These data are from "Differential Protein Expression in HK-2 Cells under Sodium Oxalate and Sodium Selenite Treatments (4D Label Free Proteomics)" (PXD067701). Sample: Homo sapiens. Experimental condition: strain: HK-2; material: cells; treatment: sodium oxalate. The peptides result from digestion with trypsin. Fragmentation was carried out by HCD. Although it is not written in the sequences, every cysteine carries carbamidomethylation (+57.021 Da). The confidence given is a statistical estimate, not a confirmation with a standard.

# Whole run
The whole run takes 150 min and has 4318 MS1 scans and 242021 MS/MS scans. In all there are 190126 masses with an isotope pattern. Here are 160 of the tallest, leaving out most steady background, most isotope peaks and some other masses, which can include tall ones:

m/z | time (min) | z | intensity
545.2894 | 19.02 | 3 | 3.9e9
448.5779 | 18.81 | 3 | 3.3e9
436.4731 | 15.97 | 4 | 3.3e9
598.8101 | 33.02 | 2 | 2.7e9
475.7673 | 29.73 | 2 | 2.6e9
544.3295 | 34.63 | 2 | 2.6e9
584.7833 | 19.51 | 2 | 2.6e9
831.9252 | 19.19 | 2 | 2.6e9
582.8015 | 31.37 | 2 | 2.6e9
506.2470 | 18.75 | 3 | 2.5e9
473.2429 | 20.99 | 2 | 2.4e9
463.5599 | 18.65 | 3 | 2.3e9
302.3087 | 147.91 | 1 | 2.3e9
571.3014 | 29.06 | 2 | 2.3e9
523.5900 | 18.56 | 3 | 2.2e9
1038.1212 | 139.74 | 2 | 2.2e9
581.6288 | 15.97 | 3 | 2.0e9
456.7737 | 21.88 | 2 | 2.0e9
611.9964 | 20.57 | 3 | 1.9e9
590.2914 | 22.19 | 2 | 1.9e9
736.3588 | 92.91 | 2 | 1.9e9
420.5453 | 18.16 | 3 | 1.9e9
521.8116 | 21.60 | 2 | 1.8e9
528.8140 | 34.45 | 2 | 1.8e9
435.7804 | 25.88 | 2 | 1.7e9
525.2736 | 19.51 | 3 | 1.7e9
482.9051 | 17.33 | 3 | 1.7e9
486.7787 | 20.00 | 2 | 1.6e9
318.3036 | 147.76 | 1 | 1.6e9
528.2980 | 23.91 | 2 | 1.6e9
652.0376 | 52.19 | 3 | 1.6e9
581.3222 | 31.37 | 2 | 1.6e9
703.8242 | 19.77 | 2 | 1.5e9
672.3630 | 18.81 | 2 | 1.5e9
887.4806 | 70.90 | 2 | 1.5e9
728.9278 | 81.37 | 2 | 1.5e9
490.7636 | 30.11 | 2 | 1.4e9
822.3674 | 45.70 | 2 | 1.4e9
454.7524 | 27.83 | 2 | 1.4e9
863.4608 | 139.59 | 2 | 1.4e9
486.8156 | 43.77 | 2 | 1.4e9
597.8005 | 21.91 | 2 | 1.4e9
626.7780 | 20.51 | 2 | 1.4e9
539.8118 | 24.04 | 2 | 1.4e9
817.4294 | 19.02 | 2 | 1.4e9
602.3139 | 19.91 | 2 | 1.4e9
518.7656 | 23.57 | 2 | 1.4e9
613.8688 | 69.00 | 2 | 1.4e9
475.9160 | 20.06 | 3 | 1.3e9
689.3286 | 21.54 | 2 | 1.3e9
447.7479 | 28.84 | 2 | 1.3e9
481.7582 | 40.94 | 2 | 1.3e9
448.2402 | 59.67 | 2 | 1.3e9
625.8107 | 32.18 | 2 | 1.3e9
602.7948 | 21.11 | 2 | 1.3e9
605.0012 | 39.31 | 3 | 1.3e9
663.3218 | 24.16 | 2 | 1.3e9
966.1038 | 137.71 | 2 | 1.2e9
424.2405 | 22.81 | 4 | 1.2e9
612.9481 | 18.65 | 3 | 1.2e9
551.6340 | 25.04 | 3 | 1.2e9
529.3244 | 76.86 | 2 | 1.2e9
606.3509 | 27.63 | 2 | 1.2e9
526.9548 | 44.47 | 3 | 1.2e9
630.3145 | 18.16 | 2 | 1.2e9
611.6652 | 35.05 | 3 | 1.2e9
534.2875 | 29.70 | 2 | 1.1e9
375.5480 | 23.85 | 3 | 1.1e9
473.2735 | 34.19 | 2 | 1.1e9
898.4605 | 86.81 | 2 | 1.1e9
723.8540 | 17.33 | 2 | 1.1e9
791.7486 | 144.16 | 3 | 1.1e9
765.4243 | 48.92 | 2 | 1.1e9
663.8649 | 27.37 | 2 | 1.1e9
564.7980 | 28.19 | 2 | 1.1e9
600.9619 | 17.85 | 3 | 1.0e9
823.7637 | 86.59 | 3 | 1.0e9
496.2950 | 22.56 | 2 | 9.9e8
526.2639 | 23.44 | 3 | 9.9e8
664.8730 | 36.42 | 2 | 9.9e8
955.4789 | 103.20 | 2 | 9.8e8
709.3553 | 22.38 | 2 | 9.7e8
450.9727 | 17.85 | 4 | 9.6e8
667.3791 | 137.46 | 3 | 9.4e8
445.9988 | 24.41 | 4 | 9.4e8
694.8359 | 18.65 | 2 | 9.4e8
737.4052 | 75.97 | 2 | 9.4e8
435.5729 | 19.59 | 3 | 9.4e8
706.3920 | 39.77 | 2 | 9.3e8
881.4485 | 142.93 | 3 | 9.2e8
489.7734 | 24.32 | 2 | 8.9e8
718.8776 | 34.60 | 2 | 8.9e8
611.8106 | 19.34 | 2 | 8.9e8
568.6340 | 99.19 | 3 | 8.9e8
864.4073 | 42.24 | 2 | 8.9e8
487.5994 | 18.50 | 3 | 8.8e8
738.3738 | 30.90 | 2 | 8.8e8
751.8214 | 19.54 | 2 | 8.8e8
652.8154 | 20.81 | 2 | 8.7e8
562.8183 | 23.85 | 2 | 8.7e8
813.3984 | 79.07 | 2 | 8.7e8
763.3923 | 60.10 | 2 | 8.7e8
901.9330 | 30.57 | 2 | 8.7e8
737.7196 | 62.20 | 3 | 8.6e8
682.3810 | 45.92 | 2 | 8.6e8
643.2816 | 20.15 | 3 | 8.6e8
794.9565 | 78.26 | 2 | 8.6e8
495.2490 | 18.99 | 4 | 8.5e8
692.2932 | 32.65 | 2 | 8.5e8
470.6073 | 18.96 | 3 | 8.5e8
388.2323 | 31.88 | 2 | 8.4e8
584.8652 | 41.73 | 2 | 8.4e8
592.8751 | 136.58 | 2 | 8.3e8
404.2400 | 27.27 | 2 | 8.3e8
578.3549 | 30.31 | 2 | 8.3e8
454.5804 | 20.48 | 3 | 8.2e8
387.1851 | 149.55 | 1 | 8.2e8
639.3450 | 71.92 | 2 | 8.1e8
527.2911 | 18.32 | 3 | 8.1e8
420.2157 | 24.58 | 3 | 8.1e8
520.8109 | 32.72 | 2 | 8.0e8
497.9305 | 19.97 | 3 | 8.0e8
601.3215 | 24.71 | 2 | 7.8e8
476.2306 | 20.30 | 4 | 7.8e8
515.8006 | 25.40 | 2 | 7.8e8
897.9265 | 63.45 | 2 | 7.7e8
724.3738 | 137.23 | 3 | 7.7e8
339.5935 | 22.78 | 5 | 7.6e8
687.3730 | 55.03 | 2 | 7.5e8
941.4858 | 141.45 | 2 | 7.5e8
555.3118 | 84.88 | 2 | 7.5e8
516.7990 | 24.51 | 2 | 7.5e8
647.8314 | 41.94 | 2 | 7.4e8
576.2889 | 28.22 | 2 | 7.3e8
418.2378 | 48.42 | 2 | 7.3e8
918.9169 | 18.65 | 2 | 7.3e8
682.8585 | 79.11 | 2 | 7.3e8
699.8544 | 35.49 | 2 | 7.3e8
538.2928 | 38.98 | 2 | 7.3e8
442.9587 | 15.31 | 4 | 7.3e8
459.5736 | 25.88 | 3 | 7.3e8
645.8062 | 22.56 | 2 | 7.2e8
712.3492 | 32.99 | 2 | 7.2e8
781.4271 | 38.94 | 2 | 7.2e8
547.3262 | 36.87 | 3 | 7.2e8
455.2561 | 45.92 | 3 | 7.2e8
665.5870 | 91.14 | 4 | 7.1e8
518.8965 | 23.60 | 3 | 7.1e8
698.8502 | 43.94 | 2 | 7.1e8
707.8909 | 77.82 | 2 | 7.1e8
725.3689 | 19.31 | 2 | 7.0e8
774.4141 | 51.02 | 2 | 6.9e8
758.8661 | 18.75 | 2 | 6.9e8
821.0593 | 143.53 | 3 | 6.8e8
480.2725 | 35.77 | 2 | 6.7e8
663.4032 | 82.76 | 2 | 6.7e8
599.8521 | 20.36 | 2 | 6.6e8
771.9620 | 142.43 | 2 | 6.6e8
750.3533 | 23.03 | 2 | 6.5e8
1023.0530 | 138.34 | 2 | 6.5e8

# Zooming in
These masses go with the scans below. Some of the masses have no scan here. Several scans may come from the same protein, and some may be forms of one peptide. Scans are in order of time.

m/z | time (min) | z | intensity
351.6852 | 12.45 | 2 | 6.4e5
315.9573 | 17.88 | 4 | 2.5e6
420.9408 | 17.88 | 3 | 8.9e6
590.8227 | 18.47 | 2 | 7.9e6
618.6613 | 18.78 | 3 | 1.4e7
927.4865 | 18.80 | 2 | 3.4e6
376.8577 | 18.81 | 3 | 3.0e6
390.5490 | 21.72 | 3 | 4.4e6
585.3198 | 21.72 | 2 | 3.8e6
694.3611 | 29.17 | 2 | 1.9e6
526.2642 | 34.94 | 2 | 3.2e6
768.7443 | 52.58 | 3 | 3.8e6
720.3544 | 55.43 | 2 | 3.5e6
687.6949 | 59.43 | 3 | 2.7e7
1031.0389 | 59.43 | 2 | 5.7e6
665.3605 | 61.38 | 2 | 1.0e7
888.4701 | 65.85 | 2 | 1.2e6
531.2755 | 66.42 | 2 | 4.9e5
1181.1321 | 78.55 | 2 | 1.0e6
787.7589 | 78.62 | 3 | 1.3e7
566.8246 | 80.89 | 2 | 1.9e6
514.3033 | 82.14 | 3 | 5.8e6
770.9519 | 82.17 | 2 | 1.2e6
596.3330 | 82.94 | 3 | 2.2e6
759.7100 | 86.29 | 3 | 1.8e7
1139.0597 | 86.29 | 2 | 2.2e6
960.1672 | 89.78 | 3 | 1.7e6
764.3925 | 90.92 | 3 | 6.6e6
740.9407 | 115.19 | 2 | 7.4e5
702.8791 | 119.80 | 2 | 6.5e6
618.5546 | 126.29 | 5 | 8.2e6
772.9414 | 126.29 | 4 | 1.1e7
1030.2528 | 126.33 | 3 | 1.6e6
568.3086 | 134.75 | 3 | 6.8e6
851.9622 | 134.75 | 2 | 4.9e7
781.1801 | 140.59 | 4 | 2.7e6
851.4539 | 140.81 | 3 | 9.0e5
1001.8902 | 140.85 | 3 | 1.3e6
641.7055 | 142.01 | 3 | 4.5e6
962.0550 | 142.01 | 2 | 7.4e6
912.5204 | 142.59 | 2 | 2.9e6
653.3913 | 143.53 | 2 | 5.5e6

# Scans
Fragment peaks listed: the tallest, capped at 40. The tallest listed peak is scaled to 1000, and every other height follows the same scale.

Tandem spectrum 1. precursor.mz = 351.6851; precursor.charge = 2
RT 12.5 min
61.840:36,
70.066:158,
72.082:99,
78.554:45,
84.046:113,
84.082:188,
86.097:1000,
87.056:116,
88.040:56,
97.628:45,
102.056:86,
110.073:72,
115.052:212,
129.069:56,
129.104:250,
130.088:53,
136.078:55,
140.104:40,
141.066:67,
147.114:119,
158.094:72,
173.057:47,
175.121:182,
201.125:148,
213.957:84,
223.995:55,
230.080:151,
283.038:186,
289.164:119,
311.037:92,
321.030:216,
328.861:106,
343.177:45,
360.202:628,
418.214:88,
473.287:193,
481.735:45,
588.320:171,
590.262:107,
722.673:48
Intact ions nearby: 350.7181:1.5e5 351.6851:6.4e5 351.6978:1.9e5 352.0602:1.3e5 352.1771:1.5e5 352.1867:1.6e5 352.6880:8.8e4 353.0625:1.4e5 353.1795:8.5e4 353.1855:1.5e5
Annotation: 86.097 (imm(L/I)) | 360.202 (y3) | 115.052 (b2) | 473.287 (y4) | 175.121 (y1) | 588.320 (y5) | 230.080 (b3) | 289.164 (y2) | 87.056 (a2) | 158.094 (y1-NH3) | 88.040 (imm(D)) | 173.057 (int GD) | 343.177 (y3-NH3)
Candidates:
- GGDIANR, probability 0.98
Protein: Proliferation-associated protein 2G4 (PA2G4, Q9UQ80)

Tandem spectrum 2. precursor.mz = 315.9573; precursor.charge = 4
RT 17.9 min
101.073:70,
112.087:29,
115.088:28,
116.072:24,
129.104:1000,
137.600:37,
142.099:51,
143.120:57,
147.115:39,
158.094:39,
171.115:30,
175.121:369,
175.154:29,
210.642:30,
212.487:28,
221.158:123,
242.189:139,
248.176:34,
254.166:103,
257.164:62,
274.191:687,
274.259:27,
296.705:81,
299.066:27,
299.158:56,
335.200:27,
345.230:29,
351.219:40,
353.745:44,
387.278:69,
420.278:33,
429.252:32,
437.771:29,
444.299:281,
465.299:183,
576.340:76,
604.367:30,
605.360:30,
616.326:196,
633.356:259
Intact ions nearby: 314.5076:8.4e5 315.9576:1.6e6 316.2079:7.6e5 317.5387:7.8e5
Annotation: 274.191 (y2) | 175.121 (y1) | 444.299 (y4) | 633.356 (int PRPPQG) | 242.189 (b2) | 254.166 (int PR) | 296.705 (b5 2+) | 101.073 (imm(Q)) | 387.278 (y3) | 257.164 (y2-NH3) | 143.120 (int GL-CO) | 351.219 (int PRP) | 158.094 (y1-NH3) | 137.600 (y2 2+) | 248.176 (b4 2+) | 171.115 (int GL) | 437.771 (b8 2+) | 112.087 (imm(R-NH3)) | 345.230 (b6 2+)
Candidates:
- LKPRPPQGLVR, probability 0.99
Protein: Mannosyl-oligosaccharide glucosidase (MOGS, Q13724)

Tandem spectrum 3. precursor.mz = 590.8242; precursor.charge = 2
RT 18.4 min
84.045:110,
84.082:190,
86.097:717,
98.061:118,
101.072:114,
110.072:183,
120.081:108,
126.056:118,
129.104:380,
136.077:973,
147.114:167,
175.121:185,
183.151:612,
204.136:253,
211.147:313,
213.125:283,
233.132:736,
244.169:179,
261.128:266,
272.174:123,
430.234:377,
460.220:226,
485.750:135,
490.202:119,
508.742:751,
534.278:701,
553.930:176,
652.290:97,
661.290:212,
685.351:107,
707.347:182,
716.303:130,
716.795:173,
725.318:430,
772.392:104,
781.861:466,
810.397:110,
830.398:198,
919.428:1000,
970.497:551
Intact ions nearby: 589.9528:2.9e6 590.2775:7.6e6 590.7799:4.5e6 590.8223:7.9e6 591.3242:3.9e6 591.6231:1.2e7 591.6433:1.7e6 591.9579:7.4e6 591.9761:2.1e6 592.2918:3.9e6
Annotation: 86.097 (imm(L/I)) | 534.278 (y11 2+) | 183.151 (a2) | 970.497 (y10) | 129.104 (y1-H2O) | 211.147 (b2) | 84.082 (imm(K-NH3)) | 244.169 (y2) | 147.114 (y1) | 485.750 (y10 2+) | 772.392 (y8)
Candidates:
- LPPTSPGDTAPK, probability 0.99
Protein: Mannosyl-oligosaccharide glucosidase (MOGS, Q13724)

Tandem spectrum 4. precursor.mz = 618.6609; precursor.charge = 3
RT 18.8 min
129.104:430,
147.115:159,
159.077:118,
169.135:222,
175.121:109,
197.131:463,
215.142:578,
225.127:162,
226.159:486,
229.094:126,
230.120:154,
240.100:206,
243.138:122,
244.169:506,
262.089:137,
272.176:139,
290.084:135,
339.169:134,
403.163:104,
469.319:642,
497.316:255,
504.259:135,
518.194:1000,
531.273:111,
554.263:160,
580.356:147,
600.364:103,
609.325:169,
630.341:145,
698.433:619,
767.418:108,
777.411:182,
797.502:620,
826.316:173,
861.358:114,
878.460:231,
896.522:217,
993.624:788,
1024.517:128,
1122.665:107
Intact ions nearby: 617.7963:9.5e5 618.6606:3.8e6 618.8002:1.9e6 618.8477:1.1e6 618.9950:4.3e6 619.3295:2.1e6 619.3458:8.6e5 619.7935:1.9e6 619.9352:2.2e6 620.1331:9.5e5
Annotation: 993.624 (y9) | 469.319 (y4) | 797.502 (y7) | 698.433 (y6) | 215.142 (a2) | 244.169 (y2) | 226.159 (y2-H2O) | 197.131 (int PV) | 129.104 (y1-H2O) | 497.316 (y9 2+) | 169.135 (int PV-CO) | 225.127 (b2-H2O) | 554.263 (b5-H2O) | 147.115 (y1) | 580.356 (y5-NH3) | 262.089 (int TC) | 290.084 (int CE) | 339.169 (b3-H2O) | 243.138 (b2) | 861.358 (b7) | 1122.665 (y10)
Candidates:
- ELNNTCEPVVTQPKPK, probability 0.99
Protein: Heat shock protein 105 kDa (HSPH1, Q92598)

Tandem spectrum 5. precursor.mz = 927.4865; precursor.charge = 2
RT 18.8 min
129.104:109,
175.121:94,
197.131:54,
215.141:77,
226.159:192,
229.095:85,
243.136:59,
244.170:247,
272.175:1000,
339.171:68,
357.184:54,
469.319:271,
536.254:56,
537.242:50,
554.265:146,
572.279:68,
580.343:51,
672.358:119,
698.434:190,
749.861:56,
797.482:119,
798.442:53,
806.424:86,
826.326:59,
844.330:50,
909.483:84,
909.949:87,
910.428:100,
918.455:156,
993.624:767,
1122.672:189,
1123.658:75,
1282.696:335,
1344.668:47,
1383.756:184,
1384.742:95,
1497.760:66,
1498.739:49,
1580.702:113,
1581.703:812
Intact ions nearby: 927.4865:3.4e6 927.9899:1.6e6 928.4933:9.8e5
Same neutral mass as scan 4, at another charge and at about the same time. The peaks in common include scan 4's b2, y2, y4, y6, y9 and y10.
Annotation: 993.624 (y9) | 1282.696 (y11) | 469.319 (y4) | 244.170 (y2) | 226.159 (y2-H2O) | 698.434 (y6) | 1122.672 (y10) | 1383.756 (y12) | 554.265 (b5-H2O) | 797.482 (y7) | 129.104 (y1-H2O) | 806.424 (y14 2+) | 229.095 (int NN) | 215.141 (a2) | 572.279 (b5) | 339.171 (b3-H2O) | 243.136 (b2) | 357.184 (b3) | 197.131 (int PV) | 580.343 (y5-NH3) | 844.330 (b7-NH3)
Candidates:
- ELNNTCEPVVTQPKPK, probability 0.99
Protein: Heat shock protein 105 kDa (HSPH1, Q92598)

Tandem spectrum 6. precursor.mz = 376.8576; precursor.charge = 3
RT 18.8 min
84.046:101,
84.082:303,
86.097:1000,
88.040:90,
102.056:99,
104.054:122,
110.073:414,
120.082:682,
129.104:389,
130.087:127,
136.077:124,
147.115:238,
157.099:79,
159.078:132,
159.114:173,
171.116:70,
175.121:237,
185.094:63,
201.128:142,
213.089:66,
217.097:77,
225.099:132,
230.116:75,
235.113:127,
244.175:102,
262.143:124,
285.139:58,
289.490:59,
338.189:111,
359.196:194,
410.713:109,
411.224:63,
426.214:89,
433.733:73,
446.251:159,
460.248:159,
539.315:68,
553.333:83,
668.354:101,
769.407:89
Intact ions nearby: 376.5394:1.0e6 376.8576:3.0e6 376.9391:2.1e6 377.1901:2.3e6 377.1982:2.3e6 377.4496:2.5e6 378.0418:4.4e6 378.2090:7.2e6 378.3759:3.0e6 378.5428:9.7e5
Annotation: 86.097 (imm(L/I)) | 120.082 (imm(F)) | 110.073 (imm(H)) | 175.121 (y1) | 235.113 (a2) | 668.354 (y5) | 84.046 (imm(E-H2O)) | 102.056 (imm(E)) | 88.040 (imm(D)) | 769.407 (y6) | 433.733 (y7 2+) | 539.315 (y4) | 213.089 (int DP) | 185.094 (int DP-CO) | 289.490 (y7 3+)
Candidates:
- FDPTEIHNR, probability 0.90
Protein: Protein cornichon homolog 4 (CNIH4, Q9P003)

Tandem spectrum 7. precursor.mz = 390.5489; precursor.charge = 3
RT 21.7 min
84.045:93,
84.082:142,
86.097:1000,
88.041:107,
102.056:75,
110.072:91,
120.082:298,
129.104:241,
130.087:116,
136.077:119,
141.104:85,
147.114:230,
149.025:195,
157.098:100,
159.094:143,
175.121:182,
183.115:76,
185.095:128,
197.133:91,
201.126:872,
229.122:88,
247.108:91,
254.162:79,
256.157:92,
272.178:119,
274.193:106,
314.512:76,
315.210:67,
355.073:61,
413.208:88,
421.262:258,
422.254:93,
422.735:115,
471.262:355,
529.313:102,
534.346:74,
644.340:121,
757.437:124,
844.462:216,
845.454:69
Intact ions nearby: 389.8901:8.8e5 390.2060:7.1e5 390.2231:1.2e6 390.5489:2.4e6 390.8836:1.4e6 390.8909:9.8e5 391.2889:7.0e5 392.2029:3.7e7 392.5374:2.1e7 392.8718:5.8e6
Annotation: 86.097 (imm(L/I)) | 201.126 (a2) | 471.262 (y8 2+) | 844.462 (y7) | 175.121 (y1) | 84.082 (imm(K-NH3)) | 185.095 (int PS) | 644.340 (y5) | 272.178 (y2) | 422.735 (y7 2+) | 88.041 (a1) | 529.313 (y4) | 157.098 (int PS-CO) | 84.045 (imm(E-H2O)) | 256.157 (y4-H2O 2+) | 229.122 (b2) | 413.208 (b4) | 254.162 (y2-H2O) | 314.512 (y8 3+) | 102.056 (imm(E))
Candidates:
- DLPSLDEKPR, probability 0.99
Protein: Heat shock protein 105 kDa (HSPH1, Q92598)

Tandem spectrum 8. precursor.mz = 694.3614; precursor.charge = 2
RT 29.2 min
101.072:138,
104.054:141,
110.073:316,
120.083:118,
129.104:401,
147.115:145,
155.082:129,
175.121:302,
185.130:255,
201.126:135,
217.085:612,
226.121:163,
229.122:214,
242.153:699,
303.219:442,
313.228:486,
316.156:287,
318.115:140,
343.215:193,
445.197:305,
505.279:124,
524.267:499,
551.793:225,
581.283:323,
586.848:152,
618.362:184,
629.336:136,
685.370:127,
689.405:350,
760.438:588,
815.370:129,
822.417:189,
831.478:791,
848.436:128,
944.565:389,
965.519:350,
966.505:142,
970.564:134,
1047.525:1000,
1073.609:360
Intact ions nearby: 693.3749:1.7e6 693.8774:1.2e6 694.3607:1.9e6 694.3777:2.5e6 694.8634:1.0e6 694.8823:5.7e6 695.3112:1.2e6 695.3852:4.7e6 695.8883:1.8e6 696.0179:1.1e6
Annotation: 175.121 (y1) | 343.215 (y3) | 101.072 (imm(Q)) | 848.436 (y7) | 685.370 (y6)
Candidates:
- NPSQIYNIDPAR, probability 0.45
Protein: Serine--tRNA ligase, mitochondrial (SARS2, Q9NP81), if the peptide is right

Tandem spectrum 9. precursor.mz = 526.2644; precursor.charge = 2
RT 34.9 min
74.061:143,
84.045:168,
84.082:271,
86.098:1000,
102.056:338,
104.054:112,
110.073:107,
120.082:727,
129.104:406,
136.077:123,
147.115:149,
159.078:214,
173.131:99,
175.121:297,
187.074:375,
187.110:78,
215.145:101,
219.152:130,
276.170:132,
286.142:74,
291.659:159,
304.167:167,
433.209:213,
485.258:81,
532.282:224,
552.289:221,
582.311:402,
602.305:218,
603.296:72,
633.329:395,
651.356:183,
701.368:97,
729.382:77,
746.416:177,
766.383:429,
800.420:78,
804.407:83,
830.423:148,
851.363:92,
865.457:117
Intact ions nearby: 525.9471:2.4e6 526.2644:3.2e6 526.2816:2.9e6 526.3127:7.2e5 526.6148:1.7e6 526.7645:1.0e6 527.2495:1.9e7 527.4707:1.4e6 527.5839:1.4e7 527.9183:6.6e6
Annotation: 120.082 (imm(F)) | 766.383 (y6) | 187.074 (b2) | 102.056 (imm(E)) | 175.121 (y1) | 552.289 (y4) | 159.078 (a2) | 651.356 (y5) | 84.045 (imm(E-H2O)) | 74.061 (imm(T)) | 276.170 (y2) | 865.457 (y7) | 286.142 (b3)
Candidates:
- DAVDVFETR, probability 0.99
Protein: Nucleoporin p58/p45 (NUP58, Q9BVL2)

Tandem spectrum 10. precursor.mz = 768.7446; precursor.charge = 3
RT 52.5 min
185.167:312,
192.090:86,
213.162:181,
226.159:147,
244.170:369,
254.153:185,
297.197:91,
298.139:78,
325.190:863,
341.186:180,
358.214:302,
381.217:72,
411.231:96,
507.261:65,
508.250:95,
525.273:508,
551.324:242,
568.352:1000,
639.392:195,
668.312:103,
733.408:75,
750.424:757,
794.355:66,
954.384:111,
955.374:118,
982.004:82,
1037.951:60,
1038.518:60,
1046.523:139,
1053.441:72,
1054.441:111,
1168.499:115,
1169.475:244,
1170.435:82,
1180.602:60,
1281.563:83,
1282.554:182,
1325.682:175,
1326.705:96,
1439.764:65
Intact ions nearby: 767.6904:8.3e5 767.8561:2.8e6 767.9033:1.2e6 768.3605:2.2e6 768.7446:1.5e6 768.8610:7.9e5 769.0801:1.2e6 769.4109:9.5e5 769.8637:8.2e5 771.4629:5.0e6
Annotation: 185.167 (a2) | 213.162 (b2) | 1325.682 (y11) | 1046.523 (y18 2+) | 411.231 (b4-H2O) | 982.004 (y17 2+) | 381.217 (y3)
Candidates:
- VLESVTVHNPENQSYLIAYK, probability 0.60
Protein: Wings apart-like protein homolog (WAPL, Q7Z5K2), if the peptide is right

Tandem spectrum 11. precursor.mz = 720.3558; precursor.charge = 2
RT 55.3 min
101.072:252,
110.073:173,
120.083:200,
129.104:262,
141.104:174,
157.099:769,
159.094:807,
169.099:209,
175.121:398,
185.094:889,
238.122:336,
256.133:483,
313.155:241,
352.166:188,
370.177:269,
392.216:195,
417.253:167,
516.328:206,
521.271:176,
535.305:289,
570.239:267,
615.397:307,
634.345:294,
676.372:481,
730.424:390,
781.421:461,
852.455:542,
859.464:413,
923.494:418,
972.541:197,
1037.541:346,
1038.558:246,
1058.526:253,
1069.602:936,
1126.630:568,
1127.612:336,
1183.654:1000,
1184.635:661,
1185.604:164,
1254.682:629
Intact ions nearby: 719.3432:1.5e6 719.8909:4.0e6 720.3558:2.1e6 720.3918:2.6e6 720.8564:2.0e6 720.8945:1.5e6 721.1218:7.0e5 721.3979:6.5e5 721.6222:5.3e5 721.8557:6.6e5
Annotation: 159.094 (imm(W)) | 852.455 (y8) | 781.421 (y7) | 923.494 (y9) | 1037.541 (y10) | 634.345 (y6) | 570.239 (b5-H2O) | 129.104 (y1-H2O) | 120.083 (imm(F)) | 392.216 (y4) | 521.271 (y5)
Candidates:
- ESWNAAFLESSAK, probability 0.99
Protein: GTP-binding protein Rheb (RHEB, Q15382)

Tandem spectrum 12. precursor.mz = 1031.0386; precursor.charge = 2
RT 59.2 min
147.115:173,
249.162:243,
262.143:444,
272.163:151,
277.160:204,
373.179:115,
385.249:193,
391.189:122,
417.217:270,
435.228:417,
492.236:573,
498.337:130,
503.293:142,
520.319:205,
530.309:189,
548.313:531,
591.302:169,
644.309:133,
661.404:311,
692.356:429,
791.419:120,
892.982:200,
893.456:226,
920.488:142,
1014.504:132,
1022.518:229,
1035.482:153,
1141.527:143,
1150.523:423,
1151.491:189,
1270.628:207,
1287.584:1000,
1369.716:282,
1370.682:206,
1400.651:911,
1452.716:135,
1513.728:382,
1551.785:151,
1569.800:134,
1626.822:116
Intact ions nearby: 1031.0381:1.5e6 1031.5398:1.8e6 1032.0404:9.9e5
Annotation: 1287.584 (y11) | 1400.651 (y12) | 492.236 (y4) | 548.313 (b5) | 262.143 (y2) | 692.356 (y6) | 1150.523 (y10) | 435.228 (b4) | 1513.728 (y13) | 661.404 (b6) | 1369.716 (b12) | 417.217 (b4-H2O) | 249.162 (a2) | 1022.518 (precursor-NH3 2+) | 1270.628 (b11) | 520.319 (a5) | 277.160 (b2) | 385.249 (int SALI) | 530.309 (b5-H2O) | 147.115 (y1) | 591.302 (y5) | 1035.482 (y9) | 1551.785 (b14-H2O) | 272.163 (int SAL) | 1452.716 (b13-H2O) | 1569.800 (b14) | 391.189 (y3) | 791.419 (y7) | 1626.822 (y14) | 373.179 (y3-H2O)
Candidates:
- IYSALILHDDEVTVTEDK, probability 0.99
Protein: Large ribosomal subunit protein P1 (RPLP1, P05386)

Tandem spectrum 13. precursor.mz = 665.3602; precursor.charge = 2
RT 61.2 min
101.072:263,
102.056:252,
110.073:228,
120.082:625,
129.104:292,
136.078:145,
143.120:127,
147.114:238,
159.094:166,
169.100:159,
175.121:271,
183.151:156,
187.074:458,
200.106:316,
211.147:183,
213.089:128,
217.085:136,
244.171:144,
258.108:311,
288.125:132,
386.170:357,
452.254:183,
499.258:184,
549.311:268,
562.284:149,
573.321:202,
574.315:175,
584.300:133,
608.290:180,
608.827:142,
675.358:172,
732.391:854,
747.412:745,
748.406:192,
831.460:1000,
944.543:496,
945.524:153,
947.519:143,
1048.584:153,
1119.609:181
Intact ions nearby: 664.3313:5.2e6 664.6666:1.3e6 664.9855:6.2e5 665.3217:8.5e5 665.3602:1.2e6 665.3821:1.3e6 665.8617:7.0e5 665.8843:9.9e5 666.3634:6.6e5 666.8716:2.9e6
Annotation: 831.460 (y7) | 732.391 (y6) | 944.543 (y8) | 187.074 (b2) | 386.170 (b4) | 258.108 (b3) | 175.121 (y1) | 101.072 (imm(Q)) | 499.258 (b5) | 675.358 (y5) | 562.284 (y4)
Candidates:
- DAAQIVGLNCLR, probability 0.99
Protein: Heat shock protein 105 kDa (HSPH1, Q92598)

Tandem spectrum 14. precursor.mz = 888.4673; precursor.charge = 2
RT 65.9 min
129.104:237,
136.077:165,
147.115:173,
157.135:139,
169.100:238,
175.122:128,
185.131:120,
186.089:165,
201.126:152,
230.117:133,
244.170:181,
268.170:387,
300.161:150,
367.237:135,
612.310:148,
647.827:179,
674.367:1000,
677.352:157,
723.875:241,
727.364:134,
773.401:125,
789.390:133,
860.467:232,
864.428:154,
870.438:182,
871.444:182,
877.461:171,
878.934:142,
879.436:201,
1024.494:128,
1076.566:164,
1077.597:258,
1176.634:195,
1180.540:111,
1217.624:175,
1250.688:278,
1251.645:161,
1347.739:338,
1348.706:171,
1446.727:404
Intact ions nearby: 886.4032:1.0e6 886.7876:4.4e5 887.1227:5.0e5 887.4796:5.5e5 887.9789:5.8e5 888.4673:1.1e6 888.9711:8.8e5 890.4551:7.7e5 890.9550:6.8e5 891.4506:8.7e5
Annotation: 674.367 (y13 2+) | 1347.739 (y13) | 1250.688 (y12) | 129.104 (y1-H2O) | 147.115 (y1) | 877.461 (y9) | 136.077 (imm(Y)) | 677.352 (y7) | 201.126 (y2-NH3) | 300.161 (b3) | 157.135 (a2) | 185.131 (b2)
Candidates:
- ALDEPPYLTVGTDVSAK, probability 0.90
Protein: AT-rich interactive domain-containing protein 4B (ARID4B, Q4LE39)

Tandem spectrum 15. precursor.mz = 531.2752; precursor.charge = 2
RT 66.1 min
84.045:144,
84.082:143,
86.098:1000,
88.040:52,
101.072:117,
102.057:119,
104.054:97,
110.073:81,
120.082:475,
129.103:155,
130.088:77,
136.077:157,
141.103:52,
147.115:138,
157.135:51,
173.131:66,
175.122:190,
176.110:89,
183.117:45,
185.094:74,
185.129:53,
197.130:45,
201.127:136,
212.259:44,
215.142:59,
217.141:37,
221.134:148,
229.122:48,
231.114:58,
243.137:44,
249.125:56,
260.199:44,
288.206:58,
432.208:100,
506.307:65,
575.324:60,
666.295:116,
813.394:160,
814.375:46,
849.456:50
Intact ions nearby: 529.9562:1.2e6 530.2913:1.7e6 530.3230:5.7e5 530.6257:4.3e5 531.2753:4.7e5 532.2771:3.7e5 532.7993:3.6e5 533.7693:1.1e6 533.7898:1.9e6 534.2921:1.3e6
Annotation: 86.098 (imm(L/I)) | 120.082 (imm(F)) | 175.122 (y1) | 185.094 (a2) | 506.307 (y4) | 288.206 (y2) | 185.129 (int LA) | 88.040 (a1) | 157.135 (int LA-CO) | 849.456 (y7)
Candidates:
- DPDDLAFLR, probability 0.55
Protein: Mannosyl-oligosaccharide glucosidase (MOGS, Q13724), if the peptide is right

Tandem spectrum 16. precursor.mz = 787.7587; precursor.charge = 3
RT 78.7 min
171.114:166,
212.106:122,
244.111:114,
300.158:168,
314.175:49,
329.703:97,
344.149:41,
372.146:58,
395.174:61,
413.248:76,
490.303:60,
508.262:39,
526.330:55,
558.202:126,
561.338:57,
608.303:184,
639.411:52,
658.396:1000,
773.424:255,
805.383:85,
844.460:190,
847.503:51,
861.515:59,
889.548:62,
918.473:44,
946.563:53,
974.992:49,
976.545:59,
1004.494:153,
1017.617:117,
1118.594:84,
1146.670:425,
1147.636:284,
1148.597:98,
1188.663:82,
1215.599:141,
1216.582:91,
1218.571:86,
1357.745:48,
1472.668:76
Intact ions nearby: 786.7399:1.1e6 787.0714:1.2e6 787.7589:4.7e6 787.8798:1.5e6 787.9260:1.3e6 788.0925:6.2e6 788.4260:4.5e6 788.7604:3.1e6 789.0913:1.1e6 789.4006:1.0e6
Annotation: 658.396 (y6) | 1146.670 (b11) | 773.424 (y7) | 844.460 (y8) | 608.303 (y11 2+) | 300.158 (b3) | 171.114 (b2) | 1004.494 (y9) | 1215.599 (y11) | 558.202 (int PNCAD) | 212.106 (int PN) | 1017.617 (b10) | 329.703 (y6 2+) | 805.383 (y15 2+) | 413.248 (b4) | 1472.668 (y14) | 889.548 (b8) | 395.174 (int HGAE) | 490.303 (y4) | 561.338 (y5) | 526.330 (b5) | 946.563 (b9) | 639.411 (b6) | 314.175 (int AEL) | 974.992 (y18 2+) | 1357.745 (b13) | 918.473 (y17 2+)
Candidates:
- VAELLLLHGAEPNCADPATLTR, probability 0.99
Protein: Cyclin-dependent kinase inhibitor 2A (CDKN2A, P42771) (or a close relative)

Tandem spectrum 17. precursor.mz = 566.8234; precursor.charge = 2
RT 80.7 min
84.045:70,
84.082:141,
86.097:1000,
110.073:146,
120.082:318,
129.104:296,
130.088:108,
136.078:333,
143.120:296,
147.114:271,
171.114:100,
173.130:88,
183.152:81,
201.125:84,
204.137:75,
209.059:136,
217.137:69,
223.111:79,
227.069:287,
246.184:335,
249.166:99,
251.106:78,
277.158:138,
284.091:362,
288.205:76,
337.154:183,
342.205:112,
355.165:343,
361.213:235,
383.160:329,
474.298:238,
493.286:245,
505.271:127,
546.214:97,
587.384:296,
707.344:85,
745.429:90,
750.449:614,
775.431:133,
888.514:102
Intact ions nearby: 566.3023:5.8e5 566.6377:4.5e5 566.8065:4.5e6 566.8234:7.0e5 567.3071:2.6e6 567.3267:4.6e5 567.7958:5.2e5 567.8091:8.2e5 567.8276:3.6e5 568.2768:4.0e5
Annotation: 86.097 (imm(L/I)) | 120.082 (imm(F)) | 129.104 (y1-H2O) | 147.114 (y1) | 493.286 (y9 2+) | 84.082 (imm(K-NH3)) | 775.431 (y7) | 130.088 (y1-NH3) | 888.514 (y8) | 204.137 (y2) | 84.045 (imm(E-H2O)) | 217.137 (a2)
Candidates:
- FPLEDTLLGK, probability 0.90
Protein: Wings apart-like protein homolog (WAPL, Q7Z5K2)

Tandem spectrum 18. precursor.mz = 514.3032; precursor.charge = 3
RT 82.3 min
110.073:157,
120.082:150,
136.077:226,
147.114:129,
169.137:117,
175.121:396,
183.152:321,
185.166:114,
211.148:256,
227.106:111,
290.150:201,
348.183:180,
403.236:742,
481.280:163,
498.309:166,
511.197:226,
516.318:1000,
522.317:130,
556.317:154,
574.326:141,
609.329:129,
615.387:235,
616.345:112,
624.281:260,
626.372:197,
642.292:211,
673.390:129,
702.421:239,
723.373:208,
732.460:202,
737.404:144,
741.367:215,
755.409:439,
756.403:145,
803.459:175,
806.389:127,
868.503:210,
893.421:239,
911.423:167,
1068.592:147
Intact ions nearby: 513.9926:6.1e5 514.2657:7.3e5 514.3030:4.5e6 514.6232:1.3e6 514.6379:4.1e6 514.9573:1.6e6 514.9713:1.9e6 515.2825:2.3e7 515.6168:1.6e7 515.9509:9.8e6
Annotation: 755.409 (y6) | 136.077 (imm(Y)) | 868.503 (y7) | 626.372 (y5) | 498.309 (y4) | 481.280 (y4-NH3) | 110.073 (imm(H)) | 1068.592 (y9) | 737.404 (y6-H2O) | 574.326 (int PLYSL) | 609.329 (y5-NH3) | 673.390 (b6) | 147.114 (y1) | 169.137 (a2) | 616.345 (y10 2+)
Candidates:
- VPLYSLLEQTHLK, probability 0.99
Protein: Heat shock protein 105 kDa (HSPH1, Q92598)

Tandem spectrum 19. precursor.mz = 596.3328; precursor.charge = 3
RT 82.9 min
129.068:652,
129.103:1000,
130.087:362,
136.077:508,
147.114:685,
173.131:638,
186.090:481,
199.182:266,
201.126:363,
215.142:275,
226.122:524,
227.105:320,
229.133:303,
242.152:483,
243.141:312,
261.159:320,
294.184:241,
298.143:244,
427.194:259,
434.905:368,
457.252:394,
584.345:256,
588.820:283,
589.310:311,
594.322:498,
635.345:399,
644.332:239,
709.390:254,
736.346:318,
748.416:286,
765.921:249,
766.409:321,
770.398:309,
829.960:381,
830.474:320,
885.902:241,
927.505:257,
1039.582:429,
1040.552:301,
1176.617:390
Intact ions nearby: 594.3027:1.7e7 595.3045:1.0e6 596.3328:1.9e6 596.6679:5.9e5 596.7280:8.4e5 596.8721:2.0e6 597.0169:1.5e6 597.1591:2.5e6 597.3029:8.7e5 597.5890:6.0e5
Annotation: 129.103 (y1-H2O) | 147.114 (y1) | 129.068 (b2) | 594.322 (b7-NH3) | 242.152 (int GAL) | 186.090 (b3) | 1039.582 (y9) | 1176.617 (y10) | 829.960 (y15 2+) | 130.087 (y1-NH3) | 261.159 (y2) | 770.398 (y6) | 748.416 (b8) | 588.820 (y10 2+) | 709.390 (y12 2+) | 765.921 (y13 2+) | 644.332 (y11-NH3 2+)
Candidates:
- GAGALLQHGLVNFTFNK, probability 0.99
Protein: Serine--tRNA ligase, mitochondrial (SARS2, Q9NP81)

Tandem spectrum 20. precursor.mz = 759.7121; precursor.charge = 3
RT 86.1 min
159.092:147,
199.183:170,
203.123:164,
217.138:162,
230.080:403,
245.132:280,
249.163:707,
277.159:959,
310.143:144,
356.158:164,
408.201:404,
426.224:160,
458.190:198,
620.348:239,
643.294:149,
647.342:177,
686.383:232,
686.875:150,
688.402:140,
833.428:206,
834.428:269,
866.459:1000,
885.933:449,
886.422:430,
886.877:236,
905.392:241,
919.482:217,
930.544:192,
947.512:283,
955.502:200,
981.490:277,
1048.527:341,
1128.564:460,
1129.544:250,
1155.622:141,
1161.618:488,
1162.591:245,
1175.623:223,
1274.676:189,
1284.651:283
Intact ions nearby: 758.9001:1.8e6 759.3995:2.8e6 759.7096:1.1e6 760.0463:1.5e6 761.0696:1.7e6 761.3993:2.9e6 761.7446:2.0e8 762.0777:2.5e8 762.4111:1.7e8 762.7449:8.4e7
Annotation: 866.459 (y7) | 277.159 (b2) | 249.163 (a2) | 1128.564 (y9) | 885.933 (y16 2+) | 408.201 (b3) | 1048.527 (y19-H2O 2+) | 1284.651 (y11) | 981.490 (y8) | 426.224 (y3)
Candidates:
- YIMVPSGNMGVFDPTEIHNR, probability 0.90
Protein: Protein cornichon homolog 4 (CNIH4, Q9P003)

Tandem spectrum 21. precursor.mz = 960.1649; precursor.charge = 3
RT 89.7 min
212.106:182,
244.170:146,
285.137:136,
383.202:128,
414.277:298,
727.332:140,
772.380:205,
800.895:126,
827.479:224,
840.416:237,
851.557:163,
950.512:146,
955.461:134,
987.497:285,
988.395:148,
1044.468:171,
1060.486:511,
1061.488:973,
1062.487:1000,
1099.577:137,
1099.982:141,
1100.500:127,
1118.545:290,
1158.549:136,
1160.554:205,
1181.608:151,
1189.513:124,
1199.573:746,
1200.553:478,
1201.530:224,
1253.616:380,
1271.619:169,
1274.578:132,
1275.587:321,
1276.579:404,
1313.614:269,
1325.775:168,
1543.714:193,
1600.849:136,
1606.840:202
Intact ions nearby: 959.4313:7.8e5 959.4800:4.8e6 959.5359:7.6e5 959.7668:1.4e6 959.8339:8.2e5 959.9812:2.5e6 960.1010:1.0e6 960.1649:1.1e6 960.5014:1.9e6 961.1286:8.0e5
Annotation: none
Candidates: unknown

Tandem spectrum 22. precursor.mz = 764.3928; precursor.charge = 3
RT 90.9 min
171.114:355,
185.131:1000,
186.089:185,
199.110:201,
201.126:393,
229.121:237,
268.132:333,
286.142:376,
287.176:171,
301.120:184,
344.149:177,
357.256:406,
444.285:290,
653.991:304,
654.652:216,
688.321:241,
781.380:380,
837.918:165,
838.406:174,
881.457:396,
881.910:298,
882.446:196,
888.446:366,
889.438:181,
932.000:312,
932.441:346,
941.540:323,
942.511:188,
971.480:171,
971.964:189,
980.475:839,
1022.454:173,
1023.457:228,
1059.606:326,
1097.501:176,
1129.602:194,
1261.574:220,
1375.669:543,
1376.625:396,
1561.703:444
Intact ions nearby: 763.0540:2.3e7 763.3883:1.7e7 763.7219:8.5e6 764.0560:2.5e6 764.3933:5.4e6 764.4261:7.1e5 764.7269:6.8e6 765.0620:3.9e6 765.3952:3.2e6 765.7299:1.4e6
Annotation: 185.131 (b2) | 980.475 (y17 2+) | 1561.703 (y13) | 357.256 (y3) | 781.380 (y13 2+) | 286.142 (int PTS) | 888.446 (y7) | 268.132 (int PTS-H2O) | 653.991 (y17 3+) | 444.285 (y4) | 688.321 (y11 2+) | 1261.574 (y10) | 971.964 (y17-NH3 2+) | 287.176 (y5-H2O 2+) | 971.480 (y17-H2O 2+) | 837.918 (y14 2+)
Candidates:
- IAFPTSISVNNCVCHFSPLK, probability 0.90
Protein: Proliferation-associated protein 2G4 (PA2G4, Q9UQ80)

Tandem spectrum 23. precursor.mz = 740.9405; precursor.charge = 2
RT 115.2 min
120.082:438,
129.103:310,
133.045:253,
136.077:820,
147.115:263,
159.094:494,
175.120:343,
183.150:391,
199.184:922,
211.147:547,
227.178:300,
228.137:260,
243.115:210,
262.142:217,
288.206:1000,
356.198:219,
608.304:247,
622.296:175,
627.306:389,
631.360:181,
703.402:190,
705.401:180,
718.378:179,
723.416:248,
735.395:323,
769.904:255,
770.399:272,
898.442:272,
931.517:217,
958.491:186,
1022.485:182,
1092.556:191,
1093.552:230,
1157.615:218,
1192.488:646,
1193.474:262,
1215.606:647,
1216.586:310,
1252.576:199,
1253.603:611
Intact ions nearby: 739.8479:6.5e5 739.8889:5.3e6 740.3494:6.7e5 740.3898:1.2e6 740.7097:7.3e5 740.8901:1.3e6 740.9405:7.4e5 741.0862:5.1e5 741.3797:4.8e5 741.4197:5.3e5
Annotation: 211.147 (b2) | 159.094 (imm(W)) | 183.150 (a2) | 129.103 (y1-H2O) | 147.115 (y1) | 1157.615 (y10) | 631.360 (y5)
Candidates:
- LPIEANLVWQLGK, probability 0.45
Protein: Heat shock protein 105 kDa (HSPH1, Q92598), if the peptide is right

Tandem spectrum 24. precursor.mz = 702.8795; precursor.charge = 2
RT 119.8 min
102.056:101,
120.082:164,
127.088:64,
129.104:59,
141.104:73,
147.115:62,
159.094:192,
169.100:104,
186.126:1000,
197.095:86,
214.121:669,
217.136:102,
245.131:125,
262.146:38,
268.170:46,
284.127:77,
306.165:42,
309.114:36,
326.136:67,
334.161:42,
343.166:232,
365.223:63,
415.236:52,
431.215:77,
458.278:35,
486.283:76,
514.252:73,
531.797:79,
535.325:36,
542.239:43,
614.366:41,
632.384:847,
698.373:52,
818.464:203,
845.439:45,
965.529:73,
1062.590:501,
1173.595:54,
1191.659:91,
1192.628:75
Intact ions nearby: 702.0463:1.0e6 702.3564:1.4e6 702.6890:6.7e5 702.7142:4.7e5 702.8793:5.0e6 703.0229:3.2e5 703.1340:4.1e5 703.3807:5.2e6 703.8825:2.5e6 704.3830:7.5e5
Annotation: 186.126 (a2) | 632.384 (y6) | 214.121 (b2) | 1062.590 (y9) | 343.166 (b3) | 818.464 (y7) | 159.094 (imm(W)) | 120.082 (imm(F)) | 245.131 (int PF) | 217.136 (int PF-CO) | 102.056 (imm(E)) | 197.095 (b2-NH3) | 531.797 (y9 2+) | 431.215 (int PFW) | 965.529 (y8) | 326.136 (b3-NH3) | 365.223 (y3) | 147.115 (y1) | 129.104 (y1-H2O) | 698.373 (int PFWPGL) | 415.236 (int PGLF) | 268.170 (int PGL) | 334.161 (int FW) | 306.165 (int FW-CO) | 535.325 (y5)
Candidates:
- NVEPFWPGLFAK, probability 0.99
Protein: Large ribosomal subunit protein P1 (RPLP1, P05386)

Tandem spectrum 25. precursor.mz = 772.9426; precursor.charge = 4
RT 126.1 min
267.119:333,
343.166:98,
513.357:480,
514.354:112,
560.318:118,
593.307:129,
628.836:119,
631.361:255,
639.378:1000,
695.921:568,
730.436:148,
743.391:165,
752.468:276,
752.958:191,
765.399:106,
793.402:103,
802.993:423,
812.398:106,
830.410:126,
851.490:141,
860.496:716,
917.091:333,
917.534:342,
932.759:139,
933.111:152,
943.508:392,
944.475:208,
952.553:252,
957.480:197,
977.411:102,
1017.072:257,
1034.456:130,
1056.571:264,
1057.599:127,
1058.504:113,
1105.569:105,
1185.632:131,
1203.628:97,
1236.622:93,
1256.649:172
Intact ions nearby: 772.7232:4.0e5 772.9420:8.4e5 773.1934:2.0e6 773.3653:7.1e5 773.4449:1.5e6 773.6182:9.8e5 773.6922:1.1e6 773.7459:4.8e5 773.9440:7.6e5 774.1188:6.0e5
Annotation: 639.378 (y11 2+) | 860.496 (y15 2+) | 695.921 (y12 2+) | 513.357 (y4) | 802.993 (y14 2+) | 943.508 (b10) | 752.468 (y13 2+) | 1056.571 (b11) | 1017.072 (y18 2+) | 952.553 (y17 2+) | 1256.649 (b13) | 743.391 (b8) | 851.490 (y15-H2O 2+) | 1185.632 (b12) | 593.307 (b12 2+) | 830.410 (b9) | 628.836 (b13 2+) | 812.398 (b9-H2O) | 793.402 (b16 2+)
Candidates:
- KEGNASGVSLLEALDTILPPTRPTDKPLR, probability 0.90
Protein: Elongation factor 1-alpha 2 (EEF1A2, Q05639)

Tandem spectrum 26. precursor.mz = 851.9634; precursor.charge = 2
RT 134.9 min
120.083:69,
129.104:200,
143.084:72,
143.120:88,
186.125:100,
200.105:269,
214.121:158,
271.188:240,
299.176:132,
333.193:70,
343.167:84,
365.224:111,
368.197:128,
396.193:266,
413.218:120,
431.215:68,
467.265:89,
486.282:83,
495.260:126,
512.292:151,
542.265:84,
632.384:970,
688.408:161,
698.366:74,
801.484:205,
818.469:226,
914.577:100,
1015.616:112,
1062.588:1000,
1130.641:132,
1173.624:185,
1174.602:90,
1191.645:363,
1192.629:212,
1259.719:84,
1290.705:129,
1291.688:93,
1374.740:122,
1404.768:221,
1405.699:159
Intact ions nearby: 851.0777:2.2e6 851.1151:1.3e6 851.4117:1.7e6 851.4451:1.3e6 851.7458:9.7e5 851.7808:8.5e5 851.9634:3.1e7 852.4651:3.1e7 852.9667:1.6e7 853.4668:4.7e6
Against scan 24, the neutral mass is about 298.17 Da heavier. Shared peaks include scan 24's y3, y6, y7 and y9. Shifted by that mass: scan 24's b2 to 512.292 (b6 here).
Annotation: 1062.588 (y9) | 632.384 (y6) | 1191.645 (y10) | 200.105 (b3) | 396.193 (b5-NH3) | 818.469 (y7) | 1404.768 (y12) | 129.104 (y1-H2O) | 1173.624 (y10-H2O) | 214.121 (int VN) | 512.292 (b6) | 299.176 (b4) | 1290.705 (y11) | 495.260 (b6-NH3) | 413.218 (b5) | 365.224 (y3) | 186.125 (int VN-CO) | 1174.602 (y10-NH3) | 343.167 (int NVE) | 143.084 (b2) | 120.083 (imm(F)) | 431.215 (int PFW)
Candidates:
- AAGVNVEPFWPGLFAK, probability 0.99
Protein: Large ribosomal subunit protein P1 (RPLP1, P05386)

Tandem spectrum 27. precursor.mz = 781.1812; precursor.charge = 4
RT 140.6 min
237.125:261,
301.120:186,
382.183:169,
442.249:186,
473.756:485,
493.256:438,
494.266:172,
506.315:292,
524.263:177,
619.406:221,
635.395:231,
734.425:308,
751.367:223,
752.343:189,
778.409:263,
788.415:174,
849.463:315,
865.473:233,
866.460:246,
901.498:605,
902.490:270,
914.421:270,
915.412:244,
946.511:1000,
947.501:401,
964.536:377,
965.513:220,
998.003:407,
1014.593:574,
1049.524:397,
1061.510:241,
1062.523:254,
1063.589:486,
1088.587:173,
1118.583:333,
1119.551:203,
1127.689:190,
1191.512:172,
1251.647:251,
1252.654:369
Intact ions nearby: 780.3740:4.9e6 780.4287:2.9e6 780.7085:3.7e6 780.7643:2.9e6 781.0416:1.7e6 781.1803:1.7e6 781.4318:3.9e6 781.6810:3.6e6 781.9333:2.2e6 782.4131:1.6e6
Annotation: 946.511 (y8) | 901.498 (b9) | 1014.593 (b10) | 473.756 (y8 2+) | 493.256 (b5) | 998.003 (y18 2+) | 849.463 (y7) | 734.425 (y6) | 506.315 (y4) | 619.406 (y5) | 1127.689 (b11) | 442.249 (b9-H2O 2+) | 788.415 (b8) | 1088.587 (b21 2+)
Candidates:
- AVHANPPTLLLPVAHMLEVGDPDDLAFLR, probability 0.90
Protein: Mannosyl-oligosaccharide glucosidase (MOGS, Q13724)

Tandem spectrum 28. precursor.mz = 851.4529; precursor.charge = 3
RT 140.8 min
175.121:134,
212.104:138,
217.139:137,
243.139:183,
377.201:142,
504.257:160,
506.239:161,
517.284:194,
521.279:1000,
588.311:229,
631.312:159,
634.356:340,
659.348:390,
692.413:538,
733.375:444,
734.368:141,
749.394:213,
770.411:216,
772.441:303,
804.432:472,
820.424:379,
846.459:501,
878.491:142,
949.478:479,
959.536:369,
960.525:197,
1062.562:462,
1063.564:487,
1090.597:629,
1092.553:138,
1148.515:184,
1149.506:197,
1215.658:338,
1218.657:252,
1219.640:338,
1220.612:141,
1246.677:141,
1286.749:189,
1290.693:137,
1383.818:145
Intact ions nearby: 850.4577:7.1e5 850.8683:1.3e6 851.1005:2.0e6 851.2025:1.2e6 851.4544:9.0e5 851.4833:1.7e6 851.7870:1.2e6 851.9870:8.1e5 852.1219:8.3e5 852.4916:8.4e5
Annotation: 1090.597 (y9) | 846.459 (y7) | 804.432 (b9) | 733.375 (y6) | 959.536 (y8) | 506.239 (y4) | 377.201 (y3) | 1246.677 (y11) | 212.104 (int GGP) | 175.121 (y1)
Candidates:
- VGGPPPEGLPGFNSGVMLLNLEAMR, probability 0.90
Protein: Xyloside xylosyltransferase 1 (XXYLT1, Q8NBI6)
Likely interfering peptide: SACSLESNLEGLAGVLEADLPNYK/3 at m/z 850.77, with 521.279 (y4) | 749.394 (y6) | 820.424 (y7) | 949.478 (y8) | 1062.562 (y9)

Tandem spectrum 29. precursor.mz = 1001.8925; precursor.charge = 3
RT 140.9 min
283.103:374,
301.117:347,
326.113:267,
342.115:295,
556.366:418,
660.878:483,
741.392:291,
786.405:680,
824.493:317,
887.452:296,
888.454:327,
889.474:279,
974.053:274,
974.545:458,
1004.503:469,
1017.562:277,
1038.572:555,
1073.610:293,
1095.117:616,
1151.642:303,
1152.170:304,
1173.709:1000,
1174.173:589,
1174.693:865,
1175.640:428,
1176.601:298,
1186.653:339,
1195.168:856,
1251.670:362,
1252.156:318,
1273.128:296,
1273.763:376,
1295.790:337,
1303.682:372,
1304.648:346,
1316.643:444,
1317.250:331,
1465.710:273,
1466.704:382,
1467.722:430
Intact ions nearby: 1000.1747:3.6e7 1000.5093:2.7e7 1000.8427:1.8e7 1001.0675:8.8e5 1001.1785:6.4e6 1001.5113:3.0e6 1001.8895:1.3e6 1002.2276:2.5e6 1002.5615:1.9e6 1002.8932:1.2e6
Annotation: 1195.168 (y21 2+) | 1095.117 (y19 2+) | 1038.572 (y18 2+) | 660.878 (y11 2+) | 556.366 (y4) | 283.103 (b3-H2O) | 301.117 (b3) | 1186.653 (y21-NH3 2+) | 824.493 (y14 2+) | 1151.642 (y20 2+) | 974.053 (y17 2+)
Candidates:
- EGNASGVSLLEALDTILPPTRPTDK[Carbamyl]PLR, probability 0.35
Protein: Elongation factor 1-alpha 2 (EEF1A2, Q05639), if the peptide is right

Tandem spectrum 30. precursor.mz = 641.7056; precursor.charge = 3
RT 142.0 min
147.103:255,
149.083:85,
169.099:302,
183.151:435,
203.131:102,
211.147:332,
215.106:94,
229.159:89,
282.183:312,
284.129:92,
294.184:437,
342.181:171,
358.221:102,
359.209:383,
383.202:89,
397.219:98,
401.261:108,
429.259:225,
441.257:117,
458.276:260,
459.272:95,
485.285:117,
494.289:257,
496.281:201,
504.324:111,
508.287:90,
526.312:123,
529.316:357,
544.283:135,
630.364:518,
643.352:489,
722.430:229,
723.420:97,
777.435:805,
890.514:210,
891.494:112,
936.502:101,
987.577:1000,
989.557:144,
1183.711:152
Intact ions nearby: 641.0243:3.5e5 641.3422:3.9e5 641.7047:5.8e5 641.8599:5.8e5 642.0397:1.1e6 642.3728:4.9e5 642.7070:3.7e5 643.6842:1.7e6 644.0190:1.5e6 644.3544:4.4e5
Annotation: 987.577 (y9) | 777.435 (y7) | 630.364 (y6) | 643.352 (b6) | 294.184 (int PPV) | 183.151 (int PL-CO) | 359.209 (y3) | 529.316 (y5) | 211.147 (int PL) | 282.183 (int PAL) | 169.099 (int PA) | 458.276 (y4) | 494.289 (y9 2+) | 890.514 (y8) | 496.281 (b5) | 342.181 (y3-NH3) | 1183.711 (y11) | 526.312 (int PALFP) | 441.257 (y4-NH3) | 485.285 (y9-H2O 2+) | 504.324 (int PPVPL) | 215.106 (b2) | 284.129 (int DPA) | 383.202 (b4)
Candidates:
- VDPALFPPVPLFTAVPSR, probability 0.99
Protein: Mannosyl-oligosaccharide glucosidase (MOGS, Q13724)

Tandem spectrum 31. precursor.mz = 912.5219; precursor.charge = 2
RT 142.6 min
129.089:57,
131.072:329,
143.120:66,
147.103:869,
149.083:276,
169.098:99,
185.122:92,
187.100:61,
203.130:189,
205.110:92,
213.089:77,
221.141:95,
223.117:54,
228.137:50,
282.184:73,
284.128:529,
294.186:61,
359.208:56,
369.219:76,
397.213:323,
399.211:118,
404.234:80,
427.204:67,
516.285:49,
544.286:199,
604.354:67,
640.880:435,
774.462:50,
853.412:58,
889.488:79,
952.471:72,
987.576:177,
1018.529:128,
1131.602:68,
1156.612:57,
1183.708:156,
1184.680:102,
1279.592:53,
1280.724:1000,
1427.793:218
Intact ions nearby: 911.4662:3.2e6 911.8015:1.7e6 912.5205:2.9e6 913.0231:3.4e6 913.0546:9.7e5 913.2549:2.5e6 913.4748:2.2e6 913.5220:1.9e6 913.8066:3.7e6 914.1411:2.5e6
Against scan 30, this peptide measures about 99.07 Da lighter. Shared peaks include that scan's y3, y9 and y11. Shifted by that mass: scan 30's b5 to 397.213 (b4 here), b6 to 544.286 (b5 here).
Annotation: 284.128 (b3) | 640.880 (y12 2+) | 397.213 (b4) | 544.286 (b5) | 987.576 (y9) | 1183.708 (y11) | 169.098 (int PA) | 213.089 (b2) | 369.219 (a4) | 282.184 (int PAL) | 294.186 (int PPV) | 359.208 (y3) | 516.285 (a5)
Candidates:
- DPALFPPVPLFTAVPSR, probability 0.80
Protein: Mannosyl-oligosaccharide glucosidase (MOGS, Q13724), if the peptide is right

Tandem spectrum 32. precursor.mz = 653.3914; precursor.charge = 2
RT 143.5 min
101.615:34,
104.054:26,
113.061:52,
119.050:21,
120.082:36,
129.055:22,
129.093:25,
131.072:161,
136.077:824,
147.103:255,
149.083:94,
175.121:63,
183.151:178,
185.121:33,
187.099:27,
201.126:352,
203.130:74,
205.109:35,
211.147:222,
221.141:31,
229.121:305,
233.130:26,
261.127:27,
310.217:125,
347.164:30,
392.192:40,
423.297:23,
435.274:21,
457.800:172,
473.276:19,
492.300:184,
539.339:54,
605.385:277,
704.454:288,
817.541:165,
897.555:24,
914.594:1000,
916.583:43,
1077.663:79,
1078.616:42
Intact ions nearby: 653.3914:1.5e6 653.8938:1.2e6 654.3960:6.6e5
Annotation: 914.594 (y8) | 136.077 (imm(Y)) | 201.126 (a2) | 229.121 (b2) | 704.454 (y6) | 605.385 (y5) | 211.147 (int PL) | 492.300 (y4) | 183.151 (int PL-CO) | 457.800 (y8 2+) | 817.541 (y7) | 310.217 (int PLV) | 1077.663 (y9) | 175.121 (y1) | 539.339 (y9 2+) | 120.082 (imm(F)) | 261.127 (int YP) | 233.130 (int YP-CO) | 435.274 (y3)
Candidates:
- DLYPLVLGFLR, probability 0.99
Protein: Nucleolar and coiled-body phosphoprotein 1 (NOLC1, Q14978)

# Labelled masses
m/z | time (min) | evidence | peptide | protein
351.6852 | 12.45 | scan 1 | GGDIANR | PA2G4
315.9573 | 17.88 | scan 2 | LKPRPPQGLVR | MOGS
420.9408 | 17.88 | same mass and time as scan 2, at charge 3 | LKPRPPQGLVR | MOGS
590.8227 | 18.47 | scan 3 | LPPTSPGDTAPK | MOGS
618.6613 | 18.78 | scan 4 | ELNNTCEPVVTQPKPK | HSPH1
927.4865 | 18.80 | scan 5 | ELNNTCEPVVTQPKPK | HSPH1
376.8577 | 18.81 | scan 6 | FDPTEIHNR | CNIH4
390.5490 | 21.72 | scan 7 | DLPSLDEKPR | HSPH1
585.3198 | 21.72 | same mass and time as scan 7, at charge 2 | DLPSLDEKPR | HSPH1
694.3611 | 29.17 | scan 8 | NPSQIYNIDPAR (only a guess) | SARS2, if the peptide is right
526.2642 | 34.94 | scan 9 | DAVDVFETR | NUP58
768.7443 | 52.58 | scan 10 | VLESVTVHNPENQSYLIAYK (uncertain) | WAPL, if the peptide is right
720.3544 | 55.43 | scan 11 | ESWNAAFLESSAK | RHEB
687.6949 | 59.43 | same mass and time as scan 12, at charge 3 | IYSALILHDDEVTVTEDK | RPLP1
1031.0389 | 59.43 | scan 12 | IYSALILHDDEVTVTEDK | RPLP1
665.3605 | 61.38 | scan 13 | DAAQIVGLNCLR | HSPH1
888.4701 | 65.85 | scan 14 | ALDEPPYLTVGTDVSAK | ARID4B
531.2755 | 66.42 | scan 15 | DPDDLAFLR (uncertain) | MOGS, if the peptide is right
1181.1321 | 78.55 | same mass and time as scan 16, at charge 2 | VAELLLLHGAEPNCADPATLTR | CDKN2A (or a close relative)
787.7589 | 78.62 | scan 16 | VAELLLLHGAEPNCADPATLTR | CDKN2A (or a close relative)
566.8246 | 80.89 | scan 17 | FPLEDTLLGK | WAPL
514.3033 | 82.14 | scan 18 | VPLYSLLEQTHLK | HSPH1
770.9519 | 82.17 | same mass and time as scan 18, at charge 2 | VPLYSLLEQTHLK | HSPH1
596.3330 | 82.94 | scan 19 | GAGALLQHGLVNFTFNK | SARS2
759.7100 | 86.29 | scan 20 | YIMVPSGNMGVFDPTEIHNR | CNIH4
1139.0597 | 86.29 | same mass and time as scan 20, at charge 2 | YIMVPSGNMGVFDPTEIHNR | CNIH4
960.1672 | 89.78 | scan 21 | unknown | -
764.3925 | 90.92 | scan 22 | IAFPTSISVNNCVCHFSPLK | PA2G4
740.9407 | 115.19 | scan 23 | LPIEANLVWQLGK (only a guess) | HSPH1, if the peptide is right
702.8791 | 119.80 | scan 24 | NVEPFWPGLFAK | RPLP1
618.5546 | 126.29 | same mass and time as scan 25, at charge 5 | KEGNASGVSLLEALDTILPPTRPTDKPLR | EEF1A2
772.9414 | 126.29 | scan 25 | KEGNASGVSLLEALDTILPPTRPTDKPLR | EEF1A2
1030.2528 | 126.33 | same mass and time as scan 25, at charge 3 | KEGNASGVSLLEALDTILPPTRPTDKPLR | EEF1A2
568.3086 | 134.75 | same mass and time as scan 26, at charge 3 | AAGVNVEPFWPGLFAK | RPLP1
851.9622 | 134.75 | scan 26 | AAGVNVEPFWPGLFAK | RPLP1
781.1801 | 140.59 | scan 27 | AVHANPPTLLLPVAHMLEVGDPDDLAFLR | MOGS
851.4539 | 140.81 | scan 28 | VGGPPPEGLPGFNSGVMLLNLEAMR | XXYLT1
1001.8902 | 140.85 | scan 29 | EGNASGVSLLEALDTILPPTRPTDK[Carbamyl]PLR (only a guess) | EEF1A2, if the peptide is right
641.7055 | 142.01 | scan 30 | VDPALFPPVPLFTAVPSR | MOGS
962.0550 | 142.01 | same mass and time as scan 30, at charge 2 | VDPALFPPVPLFTAVPSR | MOGS
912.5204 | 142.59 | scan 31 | DPALFPPVPLFTAVPSR (uncertain) | MOGS, if the peptide is right
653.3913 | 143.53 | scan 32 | DLYPLVLGFLR | NOLC1

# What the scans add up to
- Scans 1 and 22: 2 peptides of Proliferation-associated protein 2G4 (PA2G4, Q9UQ80). These scans cover residues 24-30 and 74-93 of its 394 residues.
- Scans 2, 3, 27 and 30: 4 peptides of Mannosyl-oligosaccharide glucosidase (MOGS, Q13724). These scans cover residues 245-256, 424-441, 507-535 and 664-674 of its 837 residues. Scans 15 and 31 may belong here too.
- Scans 4, 5, 7, 13 and 18: 4 peptides of Heat shock protein 105 kDa (HSPH1, Q92598). These scans cover residues 158-169, 187-196, 319-331 and 791-806 of its 858 residues. Scan 23 may belong here too.
- Scans 6 and 20: 2 peptides of Protein cornichon homolog 4 (CNIH4, Q9P003). These scans cover residues 85-104 of its 139 residues.
- Scans 12, 24 and 26: 3 peptides of Large ribosomal subunit protein P1 (RPLP1, P05386). These scans cover residues 10-27 and 34-49 of its 114 residues.